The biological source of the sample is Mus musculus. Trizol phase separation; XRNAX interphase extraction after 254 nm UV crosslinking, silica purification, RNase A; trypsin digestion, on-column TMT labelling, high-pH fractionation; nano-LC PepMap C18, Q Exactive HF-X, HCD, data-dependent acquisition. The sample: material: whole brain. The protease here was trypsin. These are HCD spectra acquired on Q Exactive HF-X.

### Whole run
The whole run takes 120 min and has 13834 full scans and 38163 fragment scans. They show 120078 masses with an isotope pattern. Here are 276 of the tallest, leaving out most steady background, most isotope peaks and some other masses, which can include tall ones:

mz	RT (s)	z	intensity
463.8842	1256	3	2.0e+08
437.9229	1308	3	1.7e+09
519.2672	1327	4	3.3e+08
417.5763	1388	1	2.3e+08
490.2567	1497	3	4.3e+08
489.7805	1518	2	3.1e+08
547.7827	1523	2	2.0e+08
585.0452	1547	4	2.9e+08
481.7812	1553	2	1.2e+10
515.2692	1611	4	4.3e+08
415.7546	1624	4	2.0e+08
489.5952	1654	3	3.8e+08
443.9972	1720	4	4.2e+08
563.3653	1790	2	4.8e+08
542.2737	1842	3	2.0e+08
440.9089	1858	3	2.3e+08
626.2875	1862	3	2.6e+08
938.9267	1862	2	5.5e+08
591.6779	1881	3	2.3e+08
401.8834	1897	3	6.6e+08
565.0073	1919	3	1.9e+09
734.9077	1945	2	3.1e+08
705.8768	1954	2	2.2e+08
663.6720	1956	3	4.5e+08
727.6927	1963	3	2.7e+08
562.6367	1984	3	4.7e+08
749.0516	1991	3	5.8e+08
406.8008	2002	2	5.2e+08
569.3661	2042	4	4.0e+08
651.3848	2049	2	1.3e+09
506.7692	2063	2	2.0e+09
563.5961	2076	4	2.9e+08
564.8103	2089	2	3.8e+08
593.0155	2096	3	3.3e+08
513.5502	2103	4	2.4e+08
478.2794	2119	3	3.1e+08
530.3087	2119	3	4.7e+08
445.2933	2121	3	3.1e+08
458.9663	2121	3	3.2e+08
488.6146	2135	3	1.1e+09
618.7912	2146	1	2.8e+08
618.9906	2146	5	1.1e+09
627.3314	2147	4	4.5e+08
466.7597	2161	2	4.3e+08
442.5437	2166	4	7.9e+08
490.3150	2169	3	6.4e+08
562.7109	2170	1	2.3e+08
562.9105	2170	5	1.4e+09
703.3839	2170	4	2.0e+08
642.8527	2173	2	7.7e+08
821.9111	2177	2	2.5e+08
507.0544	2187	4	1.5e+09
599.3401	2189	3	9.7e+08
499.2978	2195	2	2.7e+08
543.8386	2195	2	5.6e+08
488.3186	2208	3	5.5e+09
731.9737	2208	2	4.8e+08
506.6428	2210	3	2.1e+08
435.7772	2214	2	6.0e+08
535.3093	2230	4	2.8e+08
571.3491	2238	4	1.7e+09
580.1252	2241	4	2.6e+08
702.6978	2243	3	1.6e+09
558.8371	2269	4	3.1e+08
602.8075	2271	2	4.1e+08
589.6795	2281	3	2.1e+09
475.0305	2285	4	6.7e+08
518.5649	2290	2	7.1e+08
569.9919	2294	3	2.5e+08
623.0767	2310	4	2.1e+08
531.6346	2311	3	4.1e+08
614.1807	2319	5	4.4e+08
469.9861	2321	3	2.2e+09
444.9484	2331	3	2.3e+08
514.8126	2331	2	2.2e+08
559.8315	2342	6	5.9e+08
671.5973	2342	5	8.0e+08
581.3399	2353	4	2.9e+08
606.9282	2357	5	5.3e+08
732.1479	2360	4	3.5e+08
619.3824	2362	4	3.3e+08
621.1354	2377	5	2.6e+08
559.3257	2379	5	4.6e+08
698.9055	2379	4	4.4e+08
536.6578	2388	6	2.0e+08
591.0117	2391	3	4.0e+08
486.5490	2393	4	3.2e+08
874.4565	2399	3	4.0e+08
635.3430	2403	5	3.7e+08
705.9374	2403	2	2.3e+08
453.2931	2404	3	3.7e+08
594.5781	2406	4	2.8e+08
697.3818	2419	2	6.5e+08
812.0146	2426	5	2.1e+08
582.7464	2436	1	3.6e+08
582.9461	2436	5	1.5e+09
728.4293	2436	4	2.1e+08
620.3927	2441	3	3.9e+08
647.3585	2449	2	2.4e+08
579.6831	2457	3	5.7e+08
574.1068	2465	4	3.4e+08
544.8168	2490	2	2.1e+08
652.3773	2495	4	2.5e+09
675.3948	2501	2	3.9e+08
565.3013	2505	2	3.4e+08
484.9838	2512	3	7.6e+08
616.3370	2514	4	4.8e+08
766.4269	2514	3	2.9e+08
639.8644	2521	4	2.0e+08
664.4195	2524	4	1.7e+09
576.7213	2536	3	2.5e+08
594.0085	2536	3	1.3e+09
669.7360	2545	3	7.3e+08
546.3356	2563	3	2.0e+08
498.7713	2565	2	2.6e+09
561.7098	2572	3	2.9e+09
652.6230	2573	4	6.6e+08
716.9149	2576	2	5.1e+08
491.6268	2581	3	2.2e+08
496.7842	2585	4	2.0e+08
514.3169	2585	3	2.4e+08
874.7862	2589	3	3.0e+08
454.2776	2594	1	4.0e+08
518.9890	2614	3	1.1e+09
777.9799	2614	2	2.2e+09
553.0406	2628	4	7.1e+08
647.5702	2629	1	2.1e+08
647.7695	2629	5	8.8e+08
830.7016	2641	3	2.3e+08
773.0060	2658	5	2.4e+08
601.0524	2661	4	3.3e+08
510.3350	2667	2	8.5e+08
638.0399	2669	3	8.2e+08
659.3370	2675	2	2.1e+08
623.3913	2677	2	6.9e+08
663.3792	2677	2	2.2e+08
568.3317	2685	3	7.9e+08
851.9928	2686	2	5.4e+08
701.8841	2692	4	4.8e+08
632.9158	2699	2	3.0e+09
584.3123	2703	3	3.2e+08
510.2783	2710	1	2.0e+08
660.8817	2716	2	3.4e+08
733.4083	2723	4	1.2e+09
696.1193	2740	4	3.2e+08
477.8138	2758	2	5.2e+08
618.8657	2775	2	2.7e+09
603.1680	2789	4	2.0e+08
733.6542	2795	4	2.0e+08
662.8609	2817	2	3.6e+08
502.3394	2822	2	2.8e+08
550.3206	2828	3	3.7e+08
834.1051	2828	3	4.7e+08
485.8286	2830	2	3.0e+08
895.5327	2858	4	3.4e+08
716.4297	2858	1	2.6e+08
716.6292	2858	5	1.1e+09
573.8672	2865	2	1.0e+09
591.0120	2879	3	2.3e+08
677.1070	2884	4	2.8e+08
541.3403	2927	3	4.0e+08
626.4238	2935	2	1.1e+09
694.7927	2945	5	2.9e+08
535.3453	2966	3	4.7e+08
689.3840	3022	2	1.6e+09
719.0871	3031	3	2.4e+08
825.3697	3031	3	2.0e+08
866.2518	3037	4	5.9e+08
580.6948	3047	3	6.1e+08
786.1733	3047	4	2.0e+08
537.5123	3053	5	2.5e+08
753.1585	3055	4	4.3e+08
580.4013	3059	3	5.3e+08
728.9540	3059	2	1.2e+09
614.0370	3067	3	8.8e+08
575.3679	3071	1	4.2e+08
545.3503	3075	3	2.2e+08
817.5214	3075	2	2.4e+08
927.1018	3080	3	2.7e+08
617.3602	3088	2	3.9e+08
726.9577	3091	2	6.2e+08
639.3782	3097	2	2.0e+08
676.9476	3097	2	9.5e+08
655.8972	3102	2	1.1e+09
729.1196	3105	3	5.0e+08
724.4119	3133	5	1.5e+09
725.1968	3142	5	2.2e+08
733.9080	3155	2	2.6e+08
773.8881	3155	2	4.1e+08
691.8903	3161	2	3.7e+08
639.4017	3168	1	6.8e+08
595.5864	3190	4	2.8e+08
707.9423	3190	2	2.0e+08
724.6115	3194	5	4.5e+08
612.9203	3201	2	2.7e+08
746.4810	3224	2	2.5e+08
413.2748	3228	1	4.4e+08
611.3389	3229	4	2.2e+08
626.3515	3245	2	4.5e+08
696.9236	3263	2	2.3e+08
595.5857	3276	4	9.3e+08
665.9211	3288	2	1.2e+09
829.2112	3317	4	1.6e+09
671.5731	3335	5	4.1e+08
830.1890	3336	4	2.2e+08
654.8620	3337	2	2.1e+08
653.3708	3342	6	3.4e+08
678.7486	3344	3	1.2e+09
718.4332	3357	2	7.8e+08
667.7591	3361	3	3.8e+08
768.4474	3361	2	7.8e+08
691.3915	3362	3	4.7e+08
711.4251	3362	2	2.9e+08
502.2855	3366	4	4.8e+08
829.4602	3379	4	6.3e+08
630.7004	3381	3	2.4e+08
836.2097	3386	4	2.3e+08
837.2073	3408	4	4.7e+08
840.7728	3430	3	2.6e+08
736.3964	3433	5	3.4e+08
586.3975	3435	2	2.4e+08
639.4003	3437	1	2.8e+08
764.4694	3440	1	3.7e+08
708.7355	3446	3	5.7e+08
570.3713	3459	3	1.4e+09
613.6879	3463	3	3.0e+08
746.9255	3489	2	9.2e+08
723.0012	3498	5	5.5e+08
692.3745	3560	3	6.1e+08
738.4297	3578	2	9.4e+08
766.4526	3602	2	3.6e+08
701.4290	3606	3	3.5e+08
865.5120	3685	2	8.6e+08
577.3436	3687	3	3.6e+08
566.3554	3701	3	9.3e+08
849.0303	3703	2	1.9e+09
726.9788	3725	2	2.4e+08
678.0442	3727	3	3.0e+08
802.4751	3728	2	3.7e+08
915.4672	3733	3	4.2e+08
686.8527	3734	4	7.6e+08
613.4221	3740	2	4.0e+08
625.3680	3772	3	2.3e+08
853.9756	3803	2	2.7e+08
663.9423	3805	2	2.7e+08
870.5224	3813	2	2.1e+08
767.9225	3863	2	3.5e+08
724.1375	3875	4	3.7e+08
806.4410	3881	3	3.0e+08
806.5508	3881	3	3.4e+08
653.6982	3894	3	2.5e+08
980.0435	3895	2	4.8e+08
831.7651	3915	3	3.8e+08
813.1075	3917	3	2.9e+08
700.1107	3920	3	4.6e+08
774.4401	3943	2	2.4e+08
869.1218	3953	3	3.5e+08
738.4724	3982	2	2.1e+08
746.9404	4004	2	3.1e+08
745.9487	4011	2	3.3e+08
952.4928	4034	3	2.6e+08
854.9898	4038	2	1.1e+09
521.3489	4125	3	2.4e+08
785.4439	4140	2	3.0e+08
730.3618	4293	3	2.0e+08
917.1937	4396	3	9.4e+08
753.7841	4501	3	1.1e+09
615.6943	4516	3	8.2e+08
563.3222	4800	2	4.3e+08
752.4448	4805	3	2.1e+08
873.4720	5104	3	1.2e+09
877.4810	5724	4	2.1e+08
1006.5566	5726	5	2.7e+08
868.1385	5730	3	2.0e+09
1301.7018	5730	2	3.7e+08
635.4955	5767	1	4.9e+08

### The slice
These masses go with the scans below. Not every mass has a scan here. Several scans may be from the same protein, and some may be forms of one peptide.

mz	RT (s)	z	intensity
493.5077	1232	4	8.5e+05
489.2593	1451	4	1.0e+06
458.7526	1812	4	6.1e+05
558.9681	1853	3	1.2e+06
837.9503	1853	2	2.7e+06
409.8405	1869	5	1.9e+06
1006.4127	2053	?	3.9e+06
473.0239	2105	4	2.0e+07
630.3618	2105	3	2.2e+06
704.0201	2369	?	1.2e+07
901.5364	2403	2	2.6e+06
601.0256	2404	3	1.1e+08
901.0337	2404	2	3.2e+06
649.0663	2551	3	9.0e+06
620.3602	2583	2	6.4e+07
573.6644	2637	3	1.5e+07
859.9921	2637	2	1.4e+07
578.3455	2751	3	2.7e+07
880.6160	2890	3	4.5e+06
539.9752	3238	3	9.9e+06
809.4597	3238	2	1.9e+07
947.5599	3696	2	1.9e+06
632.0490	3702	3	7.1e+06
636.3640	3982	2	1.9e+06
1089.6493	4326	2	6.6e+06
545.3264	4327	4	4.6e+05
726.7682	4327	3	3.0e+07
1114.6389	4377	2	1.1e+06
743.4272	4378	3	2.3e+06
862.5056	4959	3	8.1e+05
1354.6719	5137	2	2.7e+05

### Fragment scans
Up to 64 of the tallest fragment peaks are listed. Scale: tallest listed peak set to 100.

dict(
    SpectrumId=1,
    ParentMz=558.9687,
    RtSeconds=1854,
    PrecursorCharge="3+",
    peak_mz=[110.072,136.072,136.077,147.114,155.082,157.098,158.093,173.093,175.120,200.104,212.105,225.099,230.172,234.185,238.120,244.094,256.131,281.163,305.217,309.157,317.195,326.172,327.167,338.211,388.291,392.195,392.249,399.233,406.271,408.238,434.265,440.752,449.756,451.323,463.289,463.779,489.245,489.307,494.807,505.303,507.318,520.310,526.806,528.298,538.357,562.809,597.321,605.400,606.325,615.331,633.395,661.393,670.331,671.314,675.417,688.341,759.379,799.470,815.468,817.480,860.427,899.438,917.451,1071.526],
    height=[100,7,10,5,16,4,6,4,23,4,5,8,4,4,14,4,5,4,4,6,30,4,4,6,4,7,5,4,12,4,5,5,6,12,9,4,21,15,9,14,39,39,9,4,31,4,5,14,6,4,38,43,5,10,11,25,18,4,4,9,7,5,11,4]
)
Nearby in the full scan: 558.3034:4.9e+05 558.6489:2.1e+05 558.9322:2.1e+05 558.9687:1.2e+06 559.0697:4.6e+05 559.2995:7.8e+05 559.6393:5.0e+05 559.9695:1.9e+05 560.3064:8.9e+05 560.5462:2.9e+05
Sequences that fit:
1. [+304.2071]-TTPGPGTAQAGDAAR | confident, 99%
Peak annotations: 158.093 y(1)-NH3; 175.120 y(1); 212.105 internal GPG; 238.120 internal TPG-H2O; 244.094 internal AGD; 256.131 internal TPG; 305.217 tag ion; 309.157 internal PGPG; 317.195 y(3); 327.167 internal PGTA; 489.245 y(5); 489.307 b(2)-H2O; 507.318 b(2); 633.395 a(4); 661.393 b(4); 670.331 y(7)-H2O; 671.314 y(7)-NH3; 688.341 y(7); 759.379 y(8); 815.468 b(6); 860.427 y(9); 899.438 y(10)-H2O; 917.451 y(10); 1071.526 y(12)

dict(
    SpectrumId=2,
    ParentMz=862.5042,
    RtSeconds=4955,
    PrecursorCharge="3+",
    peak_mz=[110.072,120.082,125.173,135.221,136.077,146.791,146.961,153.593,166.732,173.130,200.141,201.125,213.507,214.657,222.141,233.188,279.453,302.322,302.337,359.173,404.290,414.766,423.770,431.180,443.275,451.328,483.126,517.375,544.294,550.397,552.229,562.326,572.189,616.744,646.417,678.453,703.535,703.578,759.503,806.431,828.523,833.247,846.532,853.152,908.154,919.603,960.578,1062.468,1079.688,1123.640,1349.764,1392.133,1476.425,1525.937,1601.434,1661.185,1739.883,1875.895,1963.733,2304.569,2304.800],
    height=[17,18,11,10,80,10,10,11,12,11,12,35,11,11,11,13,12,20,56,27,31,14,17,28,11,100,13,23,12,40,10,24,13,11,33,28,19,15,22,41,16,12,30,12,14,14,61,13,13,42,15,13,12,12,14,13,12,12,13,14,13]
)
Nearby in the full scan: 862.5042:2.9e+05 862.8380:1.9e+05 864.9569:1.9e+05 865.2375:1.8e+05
Sequences that fit:
1. [+304.2071]-VIELSNYISLDDLQQVK[+304.2071] | confident, 99%
Peak annotations: 136.077 imm. Y; 173.130 internal LS-CO; 201.125 internal LS; 404.290 b(1); 431.180 internal SLDD; 451.328 y(1); 517.375 b(2); 550.397 y(2); 646.417 b(3); 678.453 y(3); 759.503 b(4); 828.523 b(5)-H2O; 846.532 b(5); 919.603 y(5); 960.578 b(6); 1123.640 b(7); 1349.764 y(9)

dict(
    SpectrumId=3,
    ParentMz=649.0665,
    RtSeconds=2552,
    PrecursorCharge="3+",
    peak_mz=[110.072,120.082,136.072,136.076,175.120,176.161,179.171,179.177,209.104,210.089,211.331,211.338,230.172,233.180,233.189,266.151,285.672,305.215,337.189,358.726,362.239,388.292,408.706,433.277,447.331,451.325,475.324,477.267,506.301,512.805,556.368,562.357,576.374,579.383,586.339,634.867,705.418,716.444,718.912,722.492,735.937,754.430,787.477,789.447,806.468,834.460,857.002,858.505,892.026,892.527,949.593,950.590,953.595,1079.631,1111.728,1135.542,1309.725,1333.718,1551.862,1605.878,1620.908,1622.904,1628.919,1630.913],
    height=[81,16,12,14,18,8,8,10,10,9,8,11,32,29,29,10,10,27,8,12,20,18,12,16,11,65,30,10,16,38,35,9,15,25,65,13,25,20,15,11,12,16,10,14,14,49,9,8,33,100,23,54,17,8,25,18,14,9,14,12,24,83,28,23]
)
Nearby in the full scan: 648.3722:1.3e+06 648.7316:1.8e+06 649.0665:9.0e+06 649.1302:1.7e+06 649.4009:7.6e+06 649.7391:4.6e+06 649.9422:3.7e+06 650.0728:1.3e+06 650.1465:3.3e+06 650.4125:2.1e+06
Sequences that fit:
1. [+304.2071]-GITEEPMK[+304.2071]K[+304.2071] | confident, 99%
Peak annotations: 362.239 b(1); 447.331 a(2); 451.325 y(1); 475.324 b(2); 556.368 y(4)++; 576.374 b(3); 705.418 b(4); 735.937 y(7)++; 806.468 a(5); 834.460 b(5); 1111.728 y(4)

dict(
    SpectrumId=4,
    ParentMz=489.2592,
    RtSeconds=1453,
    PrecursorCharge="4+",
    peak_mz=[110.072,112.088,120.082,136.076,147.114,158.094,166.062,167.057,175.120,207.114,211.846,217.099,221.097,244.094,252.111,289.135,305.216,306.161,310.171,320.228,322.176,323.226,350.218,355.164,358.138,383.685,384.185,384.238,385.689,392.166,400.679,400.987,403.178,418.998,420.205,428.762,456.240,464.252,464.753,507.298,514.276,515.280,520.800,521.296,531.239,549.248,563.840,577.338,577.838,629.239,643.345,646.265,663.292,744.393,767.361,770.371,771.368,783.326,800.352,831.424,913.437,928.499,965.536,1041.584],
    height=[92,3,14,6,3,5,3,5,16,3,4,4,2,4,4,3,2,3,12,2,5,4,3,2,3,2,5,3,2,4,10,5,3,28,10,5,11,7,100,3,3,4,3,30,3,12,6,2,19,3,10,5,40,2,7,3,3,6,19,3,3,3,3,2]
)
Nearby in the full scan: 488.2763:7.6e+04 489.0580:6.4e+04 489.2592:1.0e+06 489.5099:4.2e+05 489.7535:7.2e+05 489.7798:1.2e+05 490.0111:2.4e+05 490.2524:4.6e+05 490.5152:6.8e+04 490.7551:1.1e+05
Sequences that fit:
1. [+304.2071]-RTHNDIIHNENMR | confident, 99%
Peak annotations: 110.072 imm. H; 112.088 imm. R-NH3; 158.094 y(1)-NH3; 175.120 y(1); 244.094 internal NE; 252.111 internal HN; 289.135 y(2)-NH3; 305.216 tag ion; 306.161 y(2); 310.171 b(5)+++; 350.218 b(3)++; 358.138 internal NEN; 392.166 y(6)-NH3++; 400.679 y(6)++; 403.178 y(3)-NH3; 420.205 y(3); 456.240 b(5)-NH3++; 464.753 b(5)++; 521.296 b(6)++; 531.239 y(4)-H2O; 549.248 y(4); 577.838 b(7)++; 646.265 y(5)-NH3; 663.292 y(5); 783.326 y(6)-NH3; 800.352 y(6); 913.437 y(7); 928.499 b(5); 1041.584 b(6)

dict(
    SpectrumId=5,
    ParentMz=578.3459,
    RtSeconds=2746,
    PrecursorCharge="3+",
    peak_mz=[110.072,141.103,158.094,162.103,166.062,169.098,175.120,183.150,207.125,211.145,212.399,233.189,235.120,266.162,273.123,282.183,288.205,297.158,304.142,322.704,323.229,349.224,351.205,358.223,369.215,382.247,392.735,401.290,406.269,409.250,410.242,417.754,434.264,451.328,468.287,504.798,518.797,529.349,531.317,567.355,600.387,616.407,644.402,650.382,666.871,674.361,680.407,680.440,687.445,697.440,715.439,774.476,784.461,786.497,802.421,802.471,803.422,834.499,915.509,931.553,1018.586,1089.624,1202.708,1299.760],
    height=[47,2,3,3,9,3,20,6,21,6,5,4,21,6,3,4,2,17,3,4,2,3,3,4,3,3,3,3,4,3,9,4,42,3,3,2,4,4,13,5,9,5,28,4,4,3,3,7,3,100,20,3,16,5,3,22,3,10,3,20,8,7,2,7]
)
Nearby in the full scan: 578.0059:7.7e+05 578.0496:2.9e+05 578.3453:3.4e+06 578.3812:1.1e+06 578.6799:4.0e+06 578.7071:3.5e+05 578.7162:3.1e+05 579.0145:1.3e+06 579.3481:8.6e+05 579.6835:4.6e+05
Sequences that fit:
1. [+304.2071]-EPLASPHPAQLLR | confident, 99%
Peak annotations: 110.072 imm. H; 141.103 internal PA-CO; 158.094 y(1)-NH3; 169.098 internal PA; 175.120 y(1); 183.150 internal PL-CO; 207.125 internal PH-CO; 211.145 internal PL; 235.120 internal PH; 282.183 internal PLA; 288.205 y(2); 297.158 internal PAQ; 349.224 y(6)++; 369.215 internal PLAS; 401.290 y(3); 406.269 a(1); 410.242 internal PAQL; 417.754 y(7)++; 434.264 b(1); 518.797 b(7)++; 529.349 y(4); 531.317 b(2); 600.387 y(5); 616.407 a(3); 644.402 b(3); 650.382 y(12)++; 666.871 b(10)++; 680.407 y(6)-NH3; 687.445 a(4); 697.440 y(6); 715.439 b(4); 774.476 a(5); 784.461 b(5)-H2O; 802.471 b(5); 834.499 y(7); 931.553 y(8); 1018.586 y(9); 1089.624 y(10); 1202.708 y(11); 1299.760 y(12)

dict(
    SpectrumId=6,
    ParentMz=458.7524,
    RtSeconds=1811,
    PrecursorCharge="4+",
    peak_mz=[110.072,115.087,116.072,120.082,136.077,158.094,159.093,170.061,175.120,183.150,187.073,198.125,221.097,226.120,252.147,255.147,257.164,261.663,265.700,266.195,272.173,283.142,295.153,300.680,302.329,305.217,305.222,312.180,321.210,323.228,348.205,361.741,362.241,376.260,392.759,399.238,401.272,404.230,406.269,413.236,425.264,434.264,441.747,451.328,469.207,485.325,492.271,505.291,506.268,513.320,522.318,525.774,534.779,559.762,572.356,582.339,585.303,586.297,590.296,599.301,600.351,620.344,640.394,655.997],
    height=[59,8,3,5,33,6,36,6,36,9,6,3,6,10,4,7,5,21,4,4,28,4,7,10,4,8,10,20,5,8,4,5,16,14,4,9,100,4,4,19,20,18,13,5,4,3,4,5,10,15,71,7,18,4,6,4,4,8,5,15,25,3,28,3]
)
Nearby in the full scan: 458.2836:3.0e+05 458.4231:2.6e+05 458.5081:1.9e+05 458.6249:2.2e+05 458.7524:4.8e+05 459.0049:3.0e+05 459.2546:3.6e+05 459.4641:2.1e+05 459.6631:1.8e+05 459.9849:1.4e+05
Sequences that fit:
1. [+304.2071]-AHSPQGEGEIPLHR | confident, 99%
Peak annotations: 110.072 imm. H; 158.094 y(1)-NH3; 175.120 y(1); 187.073 internal GE; 198.125 internal PQ-CO; 226.120 internal PQ; 257.164 b(2)++; 261.663 y(4)++; 283.142 internal PQG; 295.153 y(2)-NH3; 300.680 b(3)++; 305.217 tag ion; 312.180 y(2); 348.205 internal PLH; 376.260 b(1); 404.230 b(5)-H2O++; 413.236 b(5)++; 425.264 y(3); 441.747 b(6)++; 469.207 internal PQGEG; 485.325 a(2); 505.291 y(4)-NH3; 506.268 b(7)++; 513.320 b(2); 522.318 y(4); 525.774 b(8)-H2O++; 534.779 b(8)++; 572.356 a(3); 582.339 b(3)-H2O; 590.296 b(9)-H2O++; 599.301 b(9)++; 600.351 b(3)

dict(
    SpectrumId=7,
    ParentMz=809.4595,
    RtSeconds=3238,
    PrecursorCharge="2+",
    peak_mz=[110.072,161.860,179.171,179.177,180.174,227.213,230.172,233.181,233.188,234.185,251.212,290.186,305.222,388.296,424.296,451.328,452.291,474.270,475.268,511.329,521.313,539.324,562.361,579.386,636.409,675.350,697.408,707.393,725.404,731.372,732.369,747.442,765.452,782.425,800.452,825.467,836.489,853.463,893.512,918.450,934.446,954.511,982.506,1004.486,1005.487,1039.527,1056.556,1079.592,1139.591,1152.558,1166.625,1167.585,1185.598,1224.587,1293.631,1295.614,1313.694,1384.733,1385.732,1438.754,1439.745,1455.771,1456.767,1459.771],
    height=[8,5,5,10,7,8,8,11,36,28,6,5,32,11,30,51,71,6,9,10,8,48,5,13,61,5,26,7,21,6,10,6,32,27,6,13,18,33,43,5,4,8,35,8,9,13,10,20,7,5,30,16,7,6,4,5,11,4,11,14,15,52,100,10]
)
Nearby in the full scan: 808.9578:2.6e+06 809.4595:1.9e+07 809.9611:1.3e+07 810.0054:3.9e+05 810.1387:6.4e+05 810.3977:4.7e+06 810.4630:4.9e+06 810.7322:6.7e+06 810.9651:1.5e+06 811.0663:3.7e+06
Sequences that fit:
1. [+304.2071]-FSWGAEGQK[+304.2071] | confident, 99%
Peak annotations: 424.296 a(1); 451.328 y(1); 452.291 b(1); 511.329 a(2); 521.313 b(2)-H2O; 539.324 b(2); 562.361 y(2)-NH3; 579.386 y(2); 636.409 y(3); 697.408 a(3); 707.393 b(3)-H2O; 725.404 b(3); 747.442 y(4)-H2O; 765.452 y(4); 782.425 b(4); 800.452 parent-H2O++; 825.467 a(5); 836.489 y(5); 853.463 b(5); 893.512 y(6); 954.511 a(6); 982.506 b(6); 1039.527 b(7); 1079.592 y(7); 1139.591 a(8); 1166.625 y(8); 1167.585 b(8)

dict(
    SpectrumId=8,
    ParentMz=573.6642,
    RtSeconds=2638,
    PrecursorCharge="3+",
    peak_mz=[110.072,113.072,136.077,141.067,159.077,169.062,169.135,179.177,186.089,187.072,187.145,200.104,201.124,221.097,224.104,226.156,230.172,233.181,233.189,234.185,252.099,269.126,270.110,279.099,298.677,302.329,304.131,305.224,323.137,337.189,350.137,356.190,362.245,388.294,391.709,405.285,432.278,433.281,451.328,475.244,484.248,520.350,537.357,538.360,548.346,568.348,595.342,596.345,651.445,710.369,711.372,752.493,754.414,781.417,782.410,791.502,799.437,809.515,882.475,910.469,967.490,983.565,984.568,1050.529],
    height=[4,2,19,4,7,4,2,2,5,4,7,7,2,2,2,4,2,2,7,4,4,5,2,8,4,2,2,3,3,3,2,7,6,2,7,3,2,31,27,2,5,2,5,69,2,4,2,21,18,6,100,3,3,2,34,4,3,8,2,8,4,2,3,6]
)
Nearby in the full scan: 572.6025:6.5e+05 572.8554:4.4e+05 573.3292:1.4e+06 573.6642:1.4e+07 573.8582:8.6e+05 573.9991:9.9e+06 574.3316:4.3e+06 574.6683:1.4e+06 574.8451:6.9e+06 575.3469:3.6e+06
Sequences that fit:
1. [+304.2071]-GAYDAQGTLSK[+304.2071] | confident, 99%
Peak annotations: 136.077 imm. Y; 141.067 internal GT-H2O; 159.077 internal GT; 186.089 internal QG; 187.072 internal DA; 200.104 internal AQ; 201.124 internal LS; 279.099 internal YD; 350.137 internal AYD; 362.245 b(1); 405.285 a(2); 433.281 b(2); 451.328 y(1); 520.350 y(2)-H2O; 538.360 y(2); 568.348 a(3); 596.345 b(3); 651.445 y(3); 711.372 b(4); 752.493 y(4); 754.414 a(5); 782.410 b(5); 791.502 y(5)-H2O; 809.515 y(5); 882.475 a(6); 910.469 b(6); 967.490 b(7); 1050.529 b(8)-H2O

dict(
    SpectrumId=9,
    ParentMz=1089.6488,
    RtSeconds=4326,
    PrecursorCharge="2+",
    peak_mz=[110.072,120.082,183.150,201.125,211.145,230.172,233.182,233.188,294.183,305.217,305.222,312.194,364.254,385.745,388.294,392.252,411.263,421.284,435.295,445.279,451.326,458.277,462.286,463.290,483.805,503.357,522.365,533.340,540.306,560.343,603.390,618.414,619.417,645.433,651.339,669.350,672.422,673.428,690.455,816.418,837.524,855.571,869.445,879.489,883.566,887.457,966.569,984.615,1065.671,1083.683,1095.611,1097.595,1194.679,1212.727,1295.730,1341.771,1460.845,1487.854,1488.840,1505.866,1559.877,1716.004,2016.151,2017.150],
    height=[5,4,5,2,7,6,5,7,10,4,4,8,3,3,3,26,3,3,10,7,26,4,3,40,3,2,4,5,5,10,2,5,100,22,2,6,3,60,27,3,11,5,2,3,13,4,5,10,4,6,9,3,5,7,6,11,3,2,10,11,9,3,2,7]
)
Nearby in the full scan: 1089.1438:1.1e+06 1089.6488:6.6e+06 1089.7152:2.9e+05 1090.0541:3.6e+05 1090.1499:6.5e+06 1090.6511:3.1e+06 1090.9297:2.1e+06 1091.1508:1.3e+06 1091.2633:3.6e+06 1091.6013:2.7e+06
Sequences that fit:
1. [+304.2071]-SAPLPLTVEEFAPAK[+304.2071] | confident, 99%
Peak annotations: 120.082 imm. F; 183.150 internal PL-CO; 201.125 internal TV; 211.145 internal PL; 294.183 internal PLT-H2O; 305.217 tag ion; 312.194 internal PLT; 364.254 a(1); 392.252 b(1); 411.263 internal PLTV; 421.284 internal PLPL; 435.295 a(2); 445.279 b(2)-H2O; 451.326 y(1); 463.290 b(2); 522.365 y(2); 540.306 internal PLTVE; 560.343 b(3); 619.417 y(3); 645.433 a(4); 669.350 internal PLTVEE; 673.428 b(4); 690.455 y(4); 837.524 y(5); 855.571 a(6); 883.566 b(6); 966.569 y(6); 984.615 b(7); 1065.671 b(8)-H2O; 1083.683 b(8); 1095.611 y(7); 1194.679 y(8); 1212.727 b(9); 1295.730 y(9); 1341.771 b(10); 1460.845 a(11); 1487.854 y(11)-H2O; 1488.840 b(11); 1505.866 y(11); 1559.877 b(12); 1716.004 y(13)

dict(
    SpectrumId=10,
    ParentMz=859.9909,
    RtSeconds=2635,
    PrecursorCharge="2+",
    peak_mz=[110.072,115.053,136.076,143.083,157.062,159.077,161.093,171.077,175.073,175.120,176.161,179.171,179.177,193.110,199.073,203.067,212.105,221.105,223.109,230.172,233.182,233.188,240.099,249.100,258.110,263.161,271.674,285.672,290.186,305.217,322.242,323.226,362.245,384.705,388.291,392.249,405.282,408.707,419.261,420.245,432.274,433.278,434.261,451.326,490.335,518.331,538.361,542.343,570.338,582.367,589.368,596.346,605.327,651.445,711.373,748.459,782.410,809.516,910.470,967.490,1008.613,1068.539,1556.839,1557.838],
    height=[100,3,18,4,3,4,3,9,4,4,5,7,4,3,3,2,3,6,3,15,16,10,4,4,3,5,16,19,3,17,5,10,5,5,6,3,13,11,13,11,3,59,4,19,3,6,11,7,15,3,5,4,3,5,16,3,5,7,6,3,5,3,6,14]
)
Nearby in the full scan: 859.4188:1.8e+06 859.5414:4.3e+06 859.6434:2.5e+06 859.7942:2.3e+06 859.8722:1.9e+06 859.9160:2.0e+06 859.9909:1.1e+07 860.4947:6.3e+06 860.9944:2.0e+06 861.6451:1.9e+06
Same neutral mass as scan 8, in a different charge state and at about the same time. The peaks in common include that scan's b(4), b(5), b(6), b(7), y(1), y(2), y(3) and y(5).
Sequences that fit:
1. [+304.2071]-GAYDAQGTLSK[+304.2071] | confident, 99%
Peak annotations: 136.076 imm. Y; 305.217 tag ion; 362.245 b(1); 405.282 a(2); 433.278 b(2); 451.326 y(1); 538.361 y(2); 596.346 b(3); 651.445 y(3); 711.373 b(4); 782.410 b(5); 809.516 y(5); 910.470 b(6); 967.490 b(7); 1008.613 y(7); 1068.539 b(8)

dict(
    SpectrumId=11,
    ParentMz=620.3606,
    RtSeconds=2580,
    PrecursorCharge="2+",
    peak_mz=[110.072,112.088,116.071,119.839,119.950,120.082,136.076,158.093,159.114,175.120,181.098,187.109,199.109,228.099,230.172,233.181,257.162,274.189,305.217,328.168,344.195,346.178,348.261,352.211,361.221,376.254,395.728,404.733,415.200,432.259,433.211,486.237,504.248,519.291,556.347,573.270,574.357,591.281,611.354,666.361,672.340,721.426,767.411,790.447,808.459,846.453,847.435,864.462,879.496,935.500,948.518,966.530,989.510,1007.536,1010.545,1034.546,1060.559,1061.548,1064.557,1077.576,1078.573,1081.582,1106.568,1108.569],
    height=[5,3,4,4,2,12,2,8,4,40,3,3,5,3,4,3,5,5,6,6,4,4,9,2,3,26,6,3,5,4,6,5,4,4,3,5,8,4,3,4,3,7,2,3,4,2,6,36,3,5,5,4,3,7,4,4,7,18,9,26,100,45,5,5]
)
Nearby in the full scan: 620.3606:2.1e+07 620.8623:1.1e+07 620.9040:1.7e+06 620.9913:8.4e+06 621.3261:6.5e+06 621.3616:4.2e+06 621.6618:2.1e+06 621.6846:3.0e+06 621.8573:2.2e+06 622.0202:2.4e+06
Sequences that fit:
1. [+304.2071]-APTFSASVR | confident, 99%
Peak annotations: 112.088 imm. R-NH3; 120.082 imm. F; 158.093 y(1)-NH3; 175.120 y(1); 257.162 y(2)-NH3; 274.189 y(2); 305.217 tag ion; 328.168 internal PTF-H2O; 344.195 y(3)-NH3; 346.178 internal PTF; 348.261 a(1); 361.221 y(3); 376.254 b(1); 432.259 y(4); 433.211 internal PTFS; 504.248 internal PTFSA; 519.291 y(5); 556.347 b(3)-H2O; 574.357 b(3); 591.281 internal PTFSAS; 611.354 parent-H2O++; 666.361 y(6); 721.426 b(4); 767.411 y(7); 790.447 b(5)-H2O; 808.459 b(5); 846.453 y(8)-H2O; 847.435 y(8)-NH3; 864.462 y(8); 879.496 b(6); 948.518 b(7)-H2O; 966.530 b(7)

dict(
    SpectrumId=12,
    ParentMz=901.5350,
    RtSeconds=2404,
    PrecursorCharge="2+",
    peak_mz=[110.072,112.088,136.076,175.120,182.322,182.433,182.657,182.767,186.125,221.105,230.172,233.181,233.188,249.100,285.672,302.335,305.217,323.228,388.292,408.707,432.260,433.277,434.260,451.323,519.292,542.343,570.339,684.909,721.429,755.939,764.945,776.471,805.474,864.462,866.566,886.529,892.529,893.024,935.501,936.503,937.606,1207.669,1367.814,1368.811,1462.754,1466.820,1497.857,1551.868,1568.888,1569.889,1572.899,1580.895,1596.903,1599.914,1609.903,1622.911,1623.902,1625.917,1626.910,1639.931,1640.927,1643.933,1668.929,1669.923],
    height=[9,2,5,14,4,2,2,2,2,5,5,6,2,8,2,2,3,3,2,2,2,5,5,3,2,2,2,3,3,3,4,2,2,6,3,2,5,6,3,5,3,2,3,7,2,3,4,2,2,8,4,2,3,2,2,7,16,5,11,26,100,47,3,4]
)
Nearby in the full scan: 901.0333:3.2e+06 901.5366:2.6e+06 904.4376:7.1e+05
Sequences that fit:
1. [+304.2071]-EK[+304.2071]APTFSASVR with an M+1 precursor | fairly confident, 85%
Peak annotations: 112.088 imm. R-NH3; 175.120 y(1); 305.217 tag ion; 432.260 y(4); 434.260 b(1); 519.292 y(5); 864.462 y(8); 866.566 b(2); 935.501 y(9); 936.503 y(9) isotope; 937.606 b(3); 1367.814 y(10); 1368.811 y(10) isotope

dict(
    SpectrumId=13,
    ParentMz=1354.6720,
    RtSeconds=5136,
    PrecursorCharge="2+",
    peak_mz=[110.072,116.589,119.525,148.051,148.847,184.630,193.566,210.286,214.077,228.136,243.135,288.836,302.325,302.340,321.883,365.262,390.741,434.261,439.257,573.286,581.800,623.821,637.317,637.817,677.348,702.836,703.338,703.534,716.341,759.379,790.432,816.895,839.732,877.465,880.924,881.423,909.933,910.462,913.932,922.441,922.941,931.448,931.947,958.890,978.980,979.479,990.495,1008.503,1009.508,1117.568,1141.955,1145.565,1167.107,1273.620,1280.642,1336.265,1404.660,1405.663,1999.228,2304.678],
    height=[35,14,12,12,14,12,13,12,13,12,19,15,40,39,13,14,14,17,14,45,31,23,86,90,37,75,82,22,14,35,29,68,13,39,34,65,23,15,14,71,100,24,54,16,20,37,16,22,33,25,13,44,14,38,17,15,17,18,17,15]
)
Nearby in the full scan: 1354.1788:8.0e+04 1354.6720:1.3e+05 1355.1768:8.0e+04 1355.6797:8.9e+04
Sequences that fit:
1. [+304.2071]-EENLSMHQMLDQTLLELNNM with an M+1 precursor | fairly confident, 85%
2. [+304.2071]-EENLSMHQMLDQTLLELNN[+0.9840]M | doubtful, 10%
Peak annotations for the first candidate: 110.072 imm. H; 434.261 b(1); 677.348 b(3); 759.379 b(10)++; 790.432 b(4); 816.895 b(11)++; 877.465 b(5); 880.924 b(12)++; 881.423 b(12)++ isotope; 922.441 b(13)-H2O++; 922.941 b(13)-NH3++; 931.448 b(13)++; 931.947 b(13)++ isotope; 978.980 b(14)-H2O++; 979.479 b(14)-NH3++; 990.495 b(6)-H2O; 1008.503 b(6); 1009.508 b(6) isotope; 1117.568 a(7); 1145.565 b(7); 1273.620 b(8); 1404.660 b(9); 1405.663 b(9) isotope

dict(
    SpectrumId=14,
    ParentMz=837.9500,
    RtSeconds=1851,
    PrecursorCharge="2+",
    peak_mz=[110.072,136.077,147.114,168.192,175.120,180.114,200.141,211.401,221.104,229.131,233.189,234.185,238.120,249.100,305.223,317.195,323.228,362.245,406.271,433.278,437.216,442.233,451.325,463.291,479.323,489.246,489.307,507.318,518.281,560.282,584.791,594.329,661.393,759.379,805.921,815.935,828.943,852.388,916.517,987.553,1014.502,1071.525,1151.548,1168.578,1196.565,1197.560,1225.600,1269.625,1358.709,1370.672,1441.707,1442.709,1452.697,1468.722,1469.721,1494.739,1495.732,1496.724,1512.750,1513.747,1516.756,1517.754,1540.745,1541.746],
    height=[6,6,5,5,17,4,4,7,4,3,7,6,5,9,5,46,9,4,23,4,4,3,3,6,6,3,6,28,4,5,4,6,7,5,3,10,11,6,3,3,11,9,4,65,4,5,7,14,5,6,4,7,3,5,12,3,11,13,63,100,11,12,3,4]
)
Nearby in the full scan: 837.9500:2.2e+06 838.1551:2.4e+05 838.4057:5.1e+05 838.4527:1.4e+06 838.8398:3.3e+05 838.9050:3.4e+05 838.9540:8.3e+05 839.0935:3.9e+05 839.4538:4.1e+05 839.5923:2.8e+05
Same neutral mass as scan 1, at another charge and at about the same time. The peaks in common include that scan's b(2), b(4), y(1), y(3), y(5), y(8) and y(12).
Sequences that fit:
1. [+304.2071]-TTPGPGTAQAGDAAR | confident, 99%
Peak annotations: 175.120 y(1); 229.131 y(2)-NH3; 317.195 y(3); 479.323 a(2); 489.246 y(5); 489.307 b(2)-H2O; 507.318 b(2); 560.282 y(6); 584.791 y(13)++; 661.393 b(4); 759.379 y(8); 828.943 parent-H2O++; 916.517 b(7); 987.553 b(8); 1014.502 y(11); 1071.525 y(12); 1151.548 y(13)-NH3; 1168.578 y(13); 1269.625 y(14)

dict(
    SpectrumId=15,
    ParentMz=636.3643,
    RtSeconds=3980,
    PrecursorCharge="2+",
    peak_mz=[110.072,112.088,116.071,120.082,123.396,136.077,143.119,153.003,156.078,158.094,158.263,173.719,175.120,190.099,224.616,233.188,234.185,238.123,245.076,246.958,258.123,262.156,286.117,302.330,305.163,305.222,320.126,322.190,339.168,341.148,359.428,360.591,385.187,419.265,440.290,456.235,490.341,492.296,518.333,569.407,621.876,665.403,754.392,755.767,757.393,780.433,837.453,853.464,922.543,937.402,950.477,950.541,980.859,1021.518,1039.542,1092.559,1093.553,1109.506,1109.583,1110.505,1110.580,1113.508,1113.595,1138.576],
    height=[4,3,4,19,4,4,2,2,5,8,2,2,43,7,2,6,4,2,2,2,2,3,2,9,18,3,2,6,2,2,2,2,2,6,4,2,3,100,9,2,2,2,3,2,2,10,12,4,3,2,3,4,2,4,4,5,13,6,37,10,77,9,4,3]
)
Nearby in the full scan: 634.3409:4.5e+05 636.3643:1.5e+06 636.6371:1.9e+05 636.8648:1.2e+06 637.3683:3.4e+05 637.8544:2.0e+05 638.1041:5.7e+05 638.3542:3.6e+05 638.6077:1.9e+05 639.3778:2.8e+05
Sequences that fit:
1. [+304.2071]-NVFDGIFR | confident, 99%
Peak annotations: 112.088 imm. R-NH3; 120.082 imm. F; 158.094 y(1)-NH3; 175.120 y(1); 305.163 y(2)-NH3; 320.126 internal FDG; 322.190 y(2); 419.265 b(1); 490.341 a(2); 492.296 y(4); 518.333 b(2); 665.403 b(3); 754.392 y(6); 780.433 b(4); 837.453 b(5); 853.464 y(7); 922.543 a(6); 950.541 b(6)

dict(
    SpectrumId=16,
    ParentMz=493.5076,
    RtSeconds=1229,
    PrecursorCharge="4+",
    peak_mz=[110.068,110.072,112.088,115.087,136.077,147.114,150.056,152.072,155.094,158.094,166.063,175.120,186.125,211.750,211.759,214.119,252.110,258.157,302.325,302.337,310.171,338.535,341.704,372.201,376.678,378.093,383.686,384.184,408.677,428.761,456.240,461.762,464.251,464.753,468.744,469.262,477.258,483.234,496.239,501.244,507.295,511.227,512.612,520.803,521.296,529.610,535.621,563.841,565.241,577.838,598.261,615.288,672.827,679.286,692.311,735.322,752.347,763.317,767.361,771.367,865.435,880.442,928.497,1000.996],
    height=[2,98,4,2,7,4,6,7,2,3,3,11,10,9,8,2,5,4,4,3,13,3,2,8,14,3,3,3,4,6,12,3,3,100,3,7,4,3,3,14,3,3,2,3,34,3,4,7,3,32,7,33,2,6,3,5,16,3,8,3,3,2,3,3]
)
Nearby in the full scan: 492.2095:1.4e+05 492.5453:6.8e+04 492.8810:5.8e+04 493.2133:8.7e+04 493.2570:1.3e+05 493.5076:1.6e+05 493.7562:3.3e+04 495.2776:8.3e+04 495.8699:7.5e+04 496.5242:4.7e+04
Sequences that fit:
1. [+304.2071]-RTHNDIIHNENM[+15.9949]R with an M+1 precursor | confident, 98%
Peak annotations: 110.072 imm. H; 112.088 imm. R-NH3; 158.094 y(1)-NH3; 175.120 y(1); 252.110 internal HN; 258.157 y(2)-CH4SO; 310.171 b(5)+++; 341.704 b(3)-NH3++; 372.201 y(3)-CH4SO; 376.678 y(6)-CH4SO++; 408.677 y(6)++; 456.240 b(5)-NH3++; 464.753 b(5)++; 469.262 b(9)+++; 477.258 parent-CH4SO++++; 501.244 y(4)-CH4SO; 521.296 b(6)++; 565.241 y(4); 577.838 b(7)++; 615.288 y(5)-CH4SO; 679.286 y(5); 752.347 y(6)-CH4SO; 865.435 y(7)-CH4SO; 928.497 b(5)

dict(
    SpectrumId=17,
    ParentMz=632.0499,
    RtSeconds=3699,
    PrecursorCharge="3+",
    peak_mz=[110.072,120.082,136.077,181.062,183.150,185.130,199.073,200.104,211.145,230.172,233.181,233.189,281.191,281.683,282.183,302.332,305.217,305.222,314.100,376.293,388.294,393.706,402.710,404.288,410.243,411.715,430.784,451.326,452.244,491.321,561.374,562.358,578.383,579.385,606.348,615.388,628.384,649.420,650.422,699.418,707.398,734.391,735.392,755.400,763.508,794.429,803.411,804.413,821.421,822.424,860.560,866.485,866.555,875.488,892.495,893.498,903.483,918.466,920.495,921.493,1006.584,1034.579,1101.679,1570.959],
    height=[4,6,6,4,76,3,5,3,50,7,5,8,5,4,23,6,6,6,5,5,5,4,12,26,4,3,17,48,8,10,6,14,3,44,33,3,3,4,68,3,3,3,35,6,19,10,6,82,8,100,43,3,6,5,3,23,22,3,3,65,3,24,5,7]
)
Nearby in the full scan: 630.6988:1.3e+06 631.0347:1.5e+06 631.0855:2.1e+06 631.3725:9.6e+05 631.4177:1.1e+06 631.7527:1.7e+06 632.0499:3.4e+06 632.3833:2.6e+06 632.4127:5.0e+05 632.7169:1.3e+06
Sequences that fit:
1. [+304.2071]-VSDESVLPLAQK[+304.2071] | confident, 99%
Peak annotations: 183.150 internal LP-CO; 185.130 internal LA; 200.104 internal AQ; 211.145 internal LP; 281.683 y(2)-NH3++; 282.183 internal PLA; 305.217 tag ion; 376.293 a(1); 404.288 b(1); 410.243 internal PLAQ; 430.784 y(5)++; 451.326 y(1); 491.321 b(2); 561.374 y(2)-H2O; 562.358 y(2)-NH3; 579.385 y(2); 606.348 b(3); 650.422 y(3); 707.398 a(4); 735.392 b(4); 763.508 y(4); 794.429 a(5); 804.413 b(5)-H2O; 822.424 b(5); 860.560 y(5); 893.498 a(6); 903.483 b(6)-H2O; 921.493 b(6); 1006.584 a(7); 1034.579 b(7)

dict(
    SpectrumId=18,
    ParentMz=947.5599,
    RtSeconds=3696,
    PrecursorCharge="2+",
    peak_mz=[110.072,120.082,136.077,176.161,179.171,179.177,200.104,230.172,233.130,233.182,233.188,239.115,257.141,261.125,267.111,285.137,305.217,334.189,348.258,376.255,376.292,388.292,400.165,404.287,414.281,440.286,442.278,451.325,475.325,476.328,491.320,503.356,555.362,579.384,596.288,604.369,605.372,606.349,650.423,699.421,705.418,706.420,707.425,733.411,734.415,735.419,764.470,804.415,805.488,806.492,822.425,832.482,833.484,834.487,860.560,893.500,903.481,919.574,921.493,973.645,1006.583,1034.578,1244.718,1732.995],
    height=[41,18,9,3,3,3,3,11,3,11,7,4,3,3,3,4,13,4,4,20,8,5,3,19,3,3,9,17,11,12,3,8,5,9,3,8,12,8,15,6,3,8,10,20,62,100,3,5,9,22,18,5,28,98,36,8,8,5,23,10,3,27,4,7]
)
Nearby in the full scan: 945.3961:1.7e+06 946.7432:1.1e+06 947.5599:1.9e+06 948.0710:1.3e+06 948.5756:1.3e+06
The same neutral mass as scan 17, at another charge and at about the same time. Recurring here: that scan's b(3), b(5), b(6), b(7), y(1), y(2), y(3) and y(5).
Sequences that fit:
1. [+304.2071]-VSDESVLPLAQK[+304.2071] | fairly confident, 90%
Peak annotations: 305.217 tag ion; 376.292 a(1); 404.287 b(1); 451.325 y(1); 491.320 b(2); 579.384 y(2); 606.349 b(3); 650.423 y(3); 804.415 b(5)-H2O; 822.425 b(5); 860.560 y(5); 893.500 a(6); 903.481 b(6)-H2O; 921.493 b(6); 973.645 y(6); 1006.583 a(7); 1034.578 b(7); 1244.718 b(9)

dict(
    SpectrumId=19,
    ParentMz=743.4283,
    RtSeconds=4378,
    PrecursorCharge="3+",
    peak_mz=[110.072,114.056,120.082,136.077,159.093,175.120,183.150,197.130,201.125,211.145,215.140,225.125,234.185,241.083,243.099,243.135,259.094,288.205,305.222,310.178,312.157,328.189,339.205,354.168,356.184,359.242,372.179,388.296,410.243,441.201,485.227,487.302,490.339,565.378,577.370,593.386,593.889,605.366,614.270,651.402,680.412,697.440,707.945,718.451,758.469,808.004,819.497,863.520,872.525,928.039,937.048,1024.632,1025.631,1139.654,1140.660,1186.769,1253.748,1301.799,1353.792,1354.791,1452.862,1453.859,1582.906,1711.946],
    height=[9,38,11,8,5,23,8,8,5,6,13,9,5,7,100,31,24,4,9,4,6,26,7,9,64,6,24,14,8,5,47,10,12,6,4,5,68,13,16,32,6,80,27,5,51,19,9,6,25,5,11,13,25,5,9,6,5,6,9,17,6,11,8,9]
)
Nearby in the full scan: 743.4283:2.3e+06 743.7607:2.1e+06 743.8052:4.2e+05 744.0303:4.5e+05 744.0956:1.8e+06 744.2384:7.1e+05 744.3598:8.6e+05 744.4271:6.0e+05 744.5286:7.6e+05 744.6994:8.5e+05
Sequences that fit:
1. [+42.0106]-AELEEVTLDGK[+304.2071]PLQALR | confident, 99%
Peak annotations: 114.056 b(1); 175.120 y(1); 183.150 internal PL-CO; 197.130 internal TL-H2O; 201.125 internal VT; 211.145 internal PL; 215.140 internal TL; 225.125 internal EL-H2O; 241.083 internal EE-H2O; 243.099 b(2); 243.135 internal EL; 259.094 internal EE; 288.205 y(2); 328.189 a(3); 339.205 internal PLQ; 354.168 internal ELE-H2O; 356.184 b(3); 359.242 y(3); 372.179 internal ELE; 410.243 internal PLQA; 485.227 b(4); 487.302 y(4); 490.339 internal GK[+304.2071]; 565.378 y(7)++; 593.889 y(8)++; 605.366 internal DGK[+304.2071]; 614.270 b(5); 651.402 y(9)++; 680.412 y(6)-NH3; 697.440 y(6); 707.945 y(10)++; 718.451 internal LDGK[+304.2071]; 758.469 y(11)++; 808.004 y(12)++; 863.520 y(13)-H2O++; 872.525 y(13)++; 928.039 y(14)-H2O++; 937.048 y(14)++; 1186.769 y(8); 1301.799 y(9)

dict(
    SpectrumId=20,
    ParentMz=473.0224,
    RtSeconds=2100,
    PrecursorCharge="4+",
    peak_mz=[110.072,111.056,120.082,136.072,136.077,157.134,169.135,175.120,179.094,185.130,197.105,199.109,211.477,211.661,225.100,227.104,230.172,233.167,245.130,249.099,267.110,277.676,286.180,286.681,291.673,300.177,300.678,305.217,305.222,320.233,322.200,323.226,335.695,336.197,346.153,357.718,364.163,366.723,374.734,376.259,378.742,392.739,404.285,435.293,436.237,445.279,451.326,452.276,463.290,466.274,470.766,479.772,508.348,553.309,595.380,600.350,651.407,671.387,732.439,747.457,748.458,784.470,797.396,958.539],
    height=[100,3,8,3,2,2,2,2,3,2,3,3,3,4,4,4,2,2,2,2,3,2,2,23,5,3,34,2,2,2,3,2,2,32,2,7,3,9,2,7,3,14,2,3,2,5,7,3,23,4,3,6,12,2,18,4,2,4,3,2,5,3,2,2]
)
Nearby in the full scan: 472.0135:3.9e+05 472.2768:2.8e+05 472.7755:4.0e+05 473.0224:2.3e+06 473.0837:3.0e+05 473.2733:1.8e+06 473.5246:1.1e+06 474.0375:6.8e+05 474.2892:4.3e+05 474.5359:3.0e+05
Sequences that fit:
1. [+304.2071]-ASHALFPEHSGK[+304.2071] | confident, 99%
Peak annotations: 110.072 imm. H; 120.082 imm. F; 157.134 internal AL-CO; 185.130 internal AL; 197.105 internal SH-CO; 199.109 internal PE-CO; 225.100 internal SH; 227.104 internal PE; 245.130 internal FP; 249.099 internal EH-H2O; 267.110 internal EH; 291.673 b(3)-H2O++; 300.678 b(3)++; 305.217 tag ion; 336.197 b(4)++; 346.153 internal PEH-H2O; 357.718 y(4)-H2O++; 364.163 internal PEH; 366.723 y(4)++; 376.259 b(1); 392.739 b(5)++; 435.293 a(2); 445.279 b(2)-H2O; 451.326 y(1); 463.290 b(2); 466.274 b(6)++; 470.766 y(6)-H2O++; 479.772 y(6)++; 508.348 y(2); 553.309 y(7)++; 595.380 y(3); 600.350 b(3); 671.387 b(4); 732.439 y(4); 784.470 b(5); 958.539 y(6)

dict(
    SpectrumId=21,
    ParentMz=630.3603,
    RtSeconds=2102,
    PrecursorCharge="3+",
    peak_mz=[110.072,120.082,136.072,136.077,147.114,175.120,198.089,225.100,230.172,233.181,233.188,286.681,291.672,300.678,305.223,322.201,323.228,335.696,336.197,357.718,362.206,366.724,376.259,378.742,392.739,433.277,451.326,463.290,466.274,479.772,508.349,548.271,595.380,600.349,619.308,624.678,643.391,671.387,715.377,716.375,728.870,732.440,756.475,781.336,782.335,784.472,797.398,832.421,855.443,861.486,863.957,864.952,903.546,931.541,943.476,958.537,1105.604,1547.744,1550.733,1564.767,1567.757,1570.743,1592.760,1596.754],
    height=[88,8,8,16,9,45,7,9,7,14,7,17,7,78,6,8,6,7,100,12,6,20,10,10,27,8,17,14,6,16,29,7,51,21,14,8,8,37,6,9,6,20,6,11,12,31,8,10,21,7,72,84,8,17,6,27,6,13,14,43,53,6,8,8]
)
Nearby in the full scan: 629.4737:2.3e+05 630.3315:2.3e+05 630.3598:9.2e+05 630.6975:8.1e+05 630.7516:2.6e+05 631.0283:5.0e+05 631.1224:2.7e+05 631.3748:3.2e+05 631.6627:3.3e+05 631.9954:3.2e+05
The same neutral mass as scan 20, in a different charge state and at about the same time. Recurring here: that scan's b(6)++, y(1), y(2), y(3), y(4), y(4)++, y(6) and y(6)++.
Sequences that fit:
1. [+304.2071]-ASHALFPEHSGK[+304.2071] | confident, 99%
Peak annotations: 110.072 imm. H; 120.082 imm. F; 225.100 internal SH; 291.672 b(3)-H2O++; 300.678 b(3)++; 336.197 b(4)++; 357.718 y(4)-H2O++; 366.724 y(4)++; 376.259 b(1); 392.739 b(5)++; 451.326 y(1); 463.290 b(2); 466.274 b(6)++; 479.772 y(6)++; 508.349 y(2); 595.380 y(3); 600.349 b(3); 643.391 a(4); 671.387 b(4); 732.440 y(4); 756.475 a(5); 784.472 b(5); 861.486 y(5); 903.546 a(6); 931.541 b(6); 958.537 y(6); 1105.604 y(7)

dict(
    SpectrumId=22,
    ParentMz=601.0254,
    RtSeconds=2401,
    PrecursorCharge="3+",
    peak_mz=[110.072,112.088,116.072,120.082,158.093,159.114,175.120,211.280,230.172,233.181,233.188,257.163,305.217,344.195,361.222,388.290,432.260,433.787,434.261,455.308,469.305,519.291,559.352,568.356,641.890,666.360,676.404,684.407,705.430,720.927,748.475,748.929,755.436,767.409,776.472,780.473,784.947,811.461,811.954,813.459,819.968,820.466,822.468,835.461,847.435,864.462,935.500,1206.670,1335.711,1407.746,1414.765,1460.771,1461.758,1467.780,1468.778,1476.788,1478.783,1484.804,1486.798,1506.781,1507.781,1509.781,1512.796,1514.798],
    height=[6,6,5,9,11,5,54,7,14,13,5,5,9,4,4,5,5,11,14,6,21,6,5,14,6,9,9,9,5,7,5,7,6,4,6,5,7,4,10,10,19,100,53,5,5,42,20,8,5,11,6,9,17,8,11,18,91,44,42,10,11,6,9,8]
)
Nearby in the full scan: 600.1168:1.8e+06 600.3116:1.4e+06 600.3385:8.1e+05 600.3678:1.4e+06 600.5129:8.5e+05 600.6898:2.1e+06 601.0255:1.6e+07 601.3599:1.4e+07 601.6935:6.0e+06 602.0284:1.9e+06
Relative to scan 11, this peptide measures about 561.35 Da heavier. Recurring here: scan 11's y(1), y(3), y(4), y(5), y(6), y(7) and y(8).
Sequences that fit:
1. [+304.2071]-EK[+304.2071]APTFSASVR | confident, 99%
Peak annotations: 112.088 imm. R-NH3; 120.082 imm. F; 158.093 y(1)-NH3; 175.120 y(1); 257.163 y(2)-NH3; 305.217 tag ion; 344.195 y(3)-NH3; 361.222 y(3); 432.260 y(4); 433.787 b(2)++; 434.261 b(1); 469.305 b(3)++; 519.291 y(5); 559.352 b(5)-H2O++; 568.356 b(5)++; 641.890 b(6)++; 666.360 y(6); 676.404 b(7)-H2O++; 684.407 y(10)++; 720.927 b(8)++; 755.436 b(9)-H2O++; 767.409 y(7); 847.435 y(8)-NH3; 864.462 y(8); 935.500 y(9)

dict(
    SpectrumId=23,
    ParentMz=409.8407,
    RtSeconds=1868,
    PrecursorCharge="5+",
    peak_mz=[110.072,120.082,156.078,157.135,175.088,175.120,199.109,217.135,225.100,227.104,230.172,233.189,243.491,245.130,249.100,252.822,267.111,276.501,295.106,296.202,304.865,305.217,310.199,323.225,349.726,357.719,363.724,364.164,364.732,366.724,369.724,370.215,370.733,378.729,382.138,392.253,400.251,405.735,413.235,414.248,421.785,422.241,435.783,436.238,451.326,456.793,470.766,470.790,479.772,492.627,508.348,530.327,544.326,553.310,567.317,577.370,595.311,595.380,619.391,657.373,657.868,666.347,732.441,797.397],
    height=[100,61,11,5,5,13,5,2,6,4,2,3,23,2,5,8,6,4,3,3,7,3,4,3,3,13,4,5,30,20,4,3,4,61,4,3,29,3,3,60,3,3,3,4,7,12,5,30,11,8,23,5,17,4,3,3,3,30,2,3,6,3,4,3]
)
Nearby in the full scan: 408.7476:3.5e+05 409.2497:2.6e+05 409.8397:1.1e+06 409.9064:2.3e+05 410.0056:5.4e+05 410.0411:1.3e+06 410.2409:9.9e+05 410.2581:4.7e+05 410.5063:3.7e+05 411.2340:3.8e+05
Against scan 20, the neutral mass is about 156.11 Da heavier. Recurring here: scan 20's y(1), y(2), y(3), y(4), y(4)++, y(6)++ and y(7)++. Moved by the same mass, divided by the ion's charge: scan 20's b(2) to 619.391 (b(3) here), b(3)++ to 378.729 (b(4)++ here), b(4)++ to 414.248 (b(5)++ here), b(5)++ to 470.790 (b(6)++ here), b(6)++ to 544.326 (b(7)++ here).
Sequences that fit:
1. [+304.2071]-RASHALFPEHSGK[+304.2071] | confident, 99%
Peak annotations: 110.072 imm. H; 120.082 imm. F; 199.109 internal PE-CO; 217.135 internal FP-CO; 225.100 internal SH; 227.104 internal PE; 245.130 internal FP; 249.100 internal EH-H2O; 252.822 b(4)+++; 267.111 internal EH; 276.501 b(5)+++; 305.217 tag ion; 310.199 b(3)++; 357.719 y(4)-H2O++; 364.164 internal PEH; 366.724 y(4)++; 369.724 b(4)-H2O++; 370.215 b(4)-NH3++; 378.729 b(4)++; 405.735 b(5)-NH3++; 414.248 b(5)++; 422.241 y(5)-H2O++; 451.326 y(1); 470.766 y(6)-H2O++; 470.790 b(6)++; 479.772 y(6)++; 508.348 y(2); 544.326 b(7)++; 553.310 y(7)++; 577.370 y(3)-H2O; 595.380 y(3); 619.391 b(3); 657.373 b(9)++; 732.441 y(4)

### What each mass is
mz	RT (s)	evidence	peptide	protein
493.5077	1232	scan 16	[+304.2071]-RTHNDIIHNENM[+15.9949]R with an M+1 precursor	Ezr
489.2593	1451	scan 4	[+304.2071]-RTHNDIIHNENMR	Ezr
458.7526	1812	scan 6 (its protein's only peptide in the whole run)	[+304.2071]-AHSPQGEGEIPLHR	Shank3 (rests on one peptide)
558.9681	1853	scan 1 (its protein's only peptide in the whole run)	[+304.2071]-TTPGPGTAQAGDAAR	Syngr3 (rests on one peptide)
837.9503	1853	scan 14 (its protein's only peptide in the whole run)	[+304.2071]-TTPGPGTAQAGDAAR	Syngr3 (rests on one peptide)
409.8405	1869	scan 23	[+304.2071]-RASHALFPEHSGK[+304.2071]	Acin1
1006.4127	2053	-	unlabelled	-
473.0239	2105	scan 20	[+304.2071]-ASHALFPEHSGK[+304.2071]	Acin1
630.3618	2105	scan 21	[+304.2071]-ASHALFPEHSGK[+304.2071]	Acin1
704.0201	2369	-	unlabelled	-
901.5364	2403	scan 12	[+304.2071]-EK[+304.2071]APTFSASVR with an M+1 precursor	Acin1
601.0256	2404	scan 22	[+304.2071]-EK[+304.2071]APTFSASVR	Acin1
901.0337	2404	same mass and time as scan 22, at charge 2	[+304.2071]-EK[+304.2071]APTFSASVR	Acin1
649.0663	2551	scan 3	[+304.2071]-GITEEPMK[+304.2071]K[+304.2071]	Acin1
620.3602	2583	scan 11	[+304.2071]-APTFSASVR	Acin1
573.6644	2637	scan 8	[+304.2071]-GAYDAQGTLSK[+304.2071]	Mbp (or a close relative)
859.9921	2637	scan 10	[+304.2071]-GAYDAQGTLSK[+304.2071]	Mbp (or a close relative)
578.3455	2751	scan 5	[+304.2071]-EPLASPHPAQLLR	Acin1
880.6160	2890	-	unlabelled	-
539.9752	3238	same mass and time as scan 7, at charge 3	[+304.2071]-FSWGAEGQK[+304.2071]	Mbp (or a close relative)
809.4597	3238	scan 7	[+304.2071]-FSWGAEGQK[+304.2071]	Mbp (or a close relative)
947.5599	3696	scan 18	[+304.2071]-VSDESVLPLAQK[+304.2071]	Acin1
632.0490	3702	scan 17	[+304.2071]-VSDESVLPLAQK[+304.2071]	Acin1
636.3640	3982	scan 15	[+304.2071]-NVFDGIFR	Atp2b2
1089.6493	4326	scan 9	[+304.2071]-SAPLPLTVEEFAPAK[+304.2071]	Acin1
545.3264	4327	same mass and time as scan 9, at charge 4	[+304.2071]-SAPLPLTVEEFAPAK[+304.2071]	Acin1
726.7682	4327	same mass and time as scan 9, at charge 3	[+304.2071]-SAPLPLTVEEFAPAK[+304.2071]	Acin1
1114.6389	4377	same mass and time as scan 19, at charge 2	[+42.0106]-AELEEVTLDGK[+304.2071]PLQALR	Acin1
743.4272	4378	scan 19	[+42.0106]-AELEEVTLDGK[+304.2071]PLQALR	Acin1
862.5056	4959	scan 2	[+304.2071]-VIELSNYISLDDLQQVK[+304.2071]	Enpp6
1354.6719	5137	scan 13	[+304.2071]-EENLSMHQMLDQTLLELNNM with an M+1 precursor	Tpm1

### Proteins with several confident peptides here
- Scans 3, 5, 9, 11, 12, 17, 18, 19, 20, 21, 22 and 23: 9 peptides of Apoptotic chromatin condensation inducer in the nucleus (Acin1, Q9JIX8). These scans cover residues 60-76, 464-476, 496-507, 526-549, 559-571 and 695-705 of its 1338 residues.
- Scans 7, 8 and 10: 2 peptides of Isoform 4 of Myelin basic protein (Mbp, P04370-4). These scans cover residues 138-146 and 167-177 of its 195 residues. Each could also come from a close relative.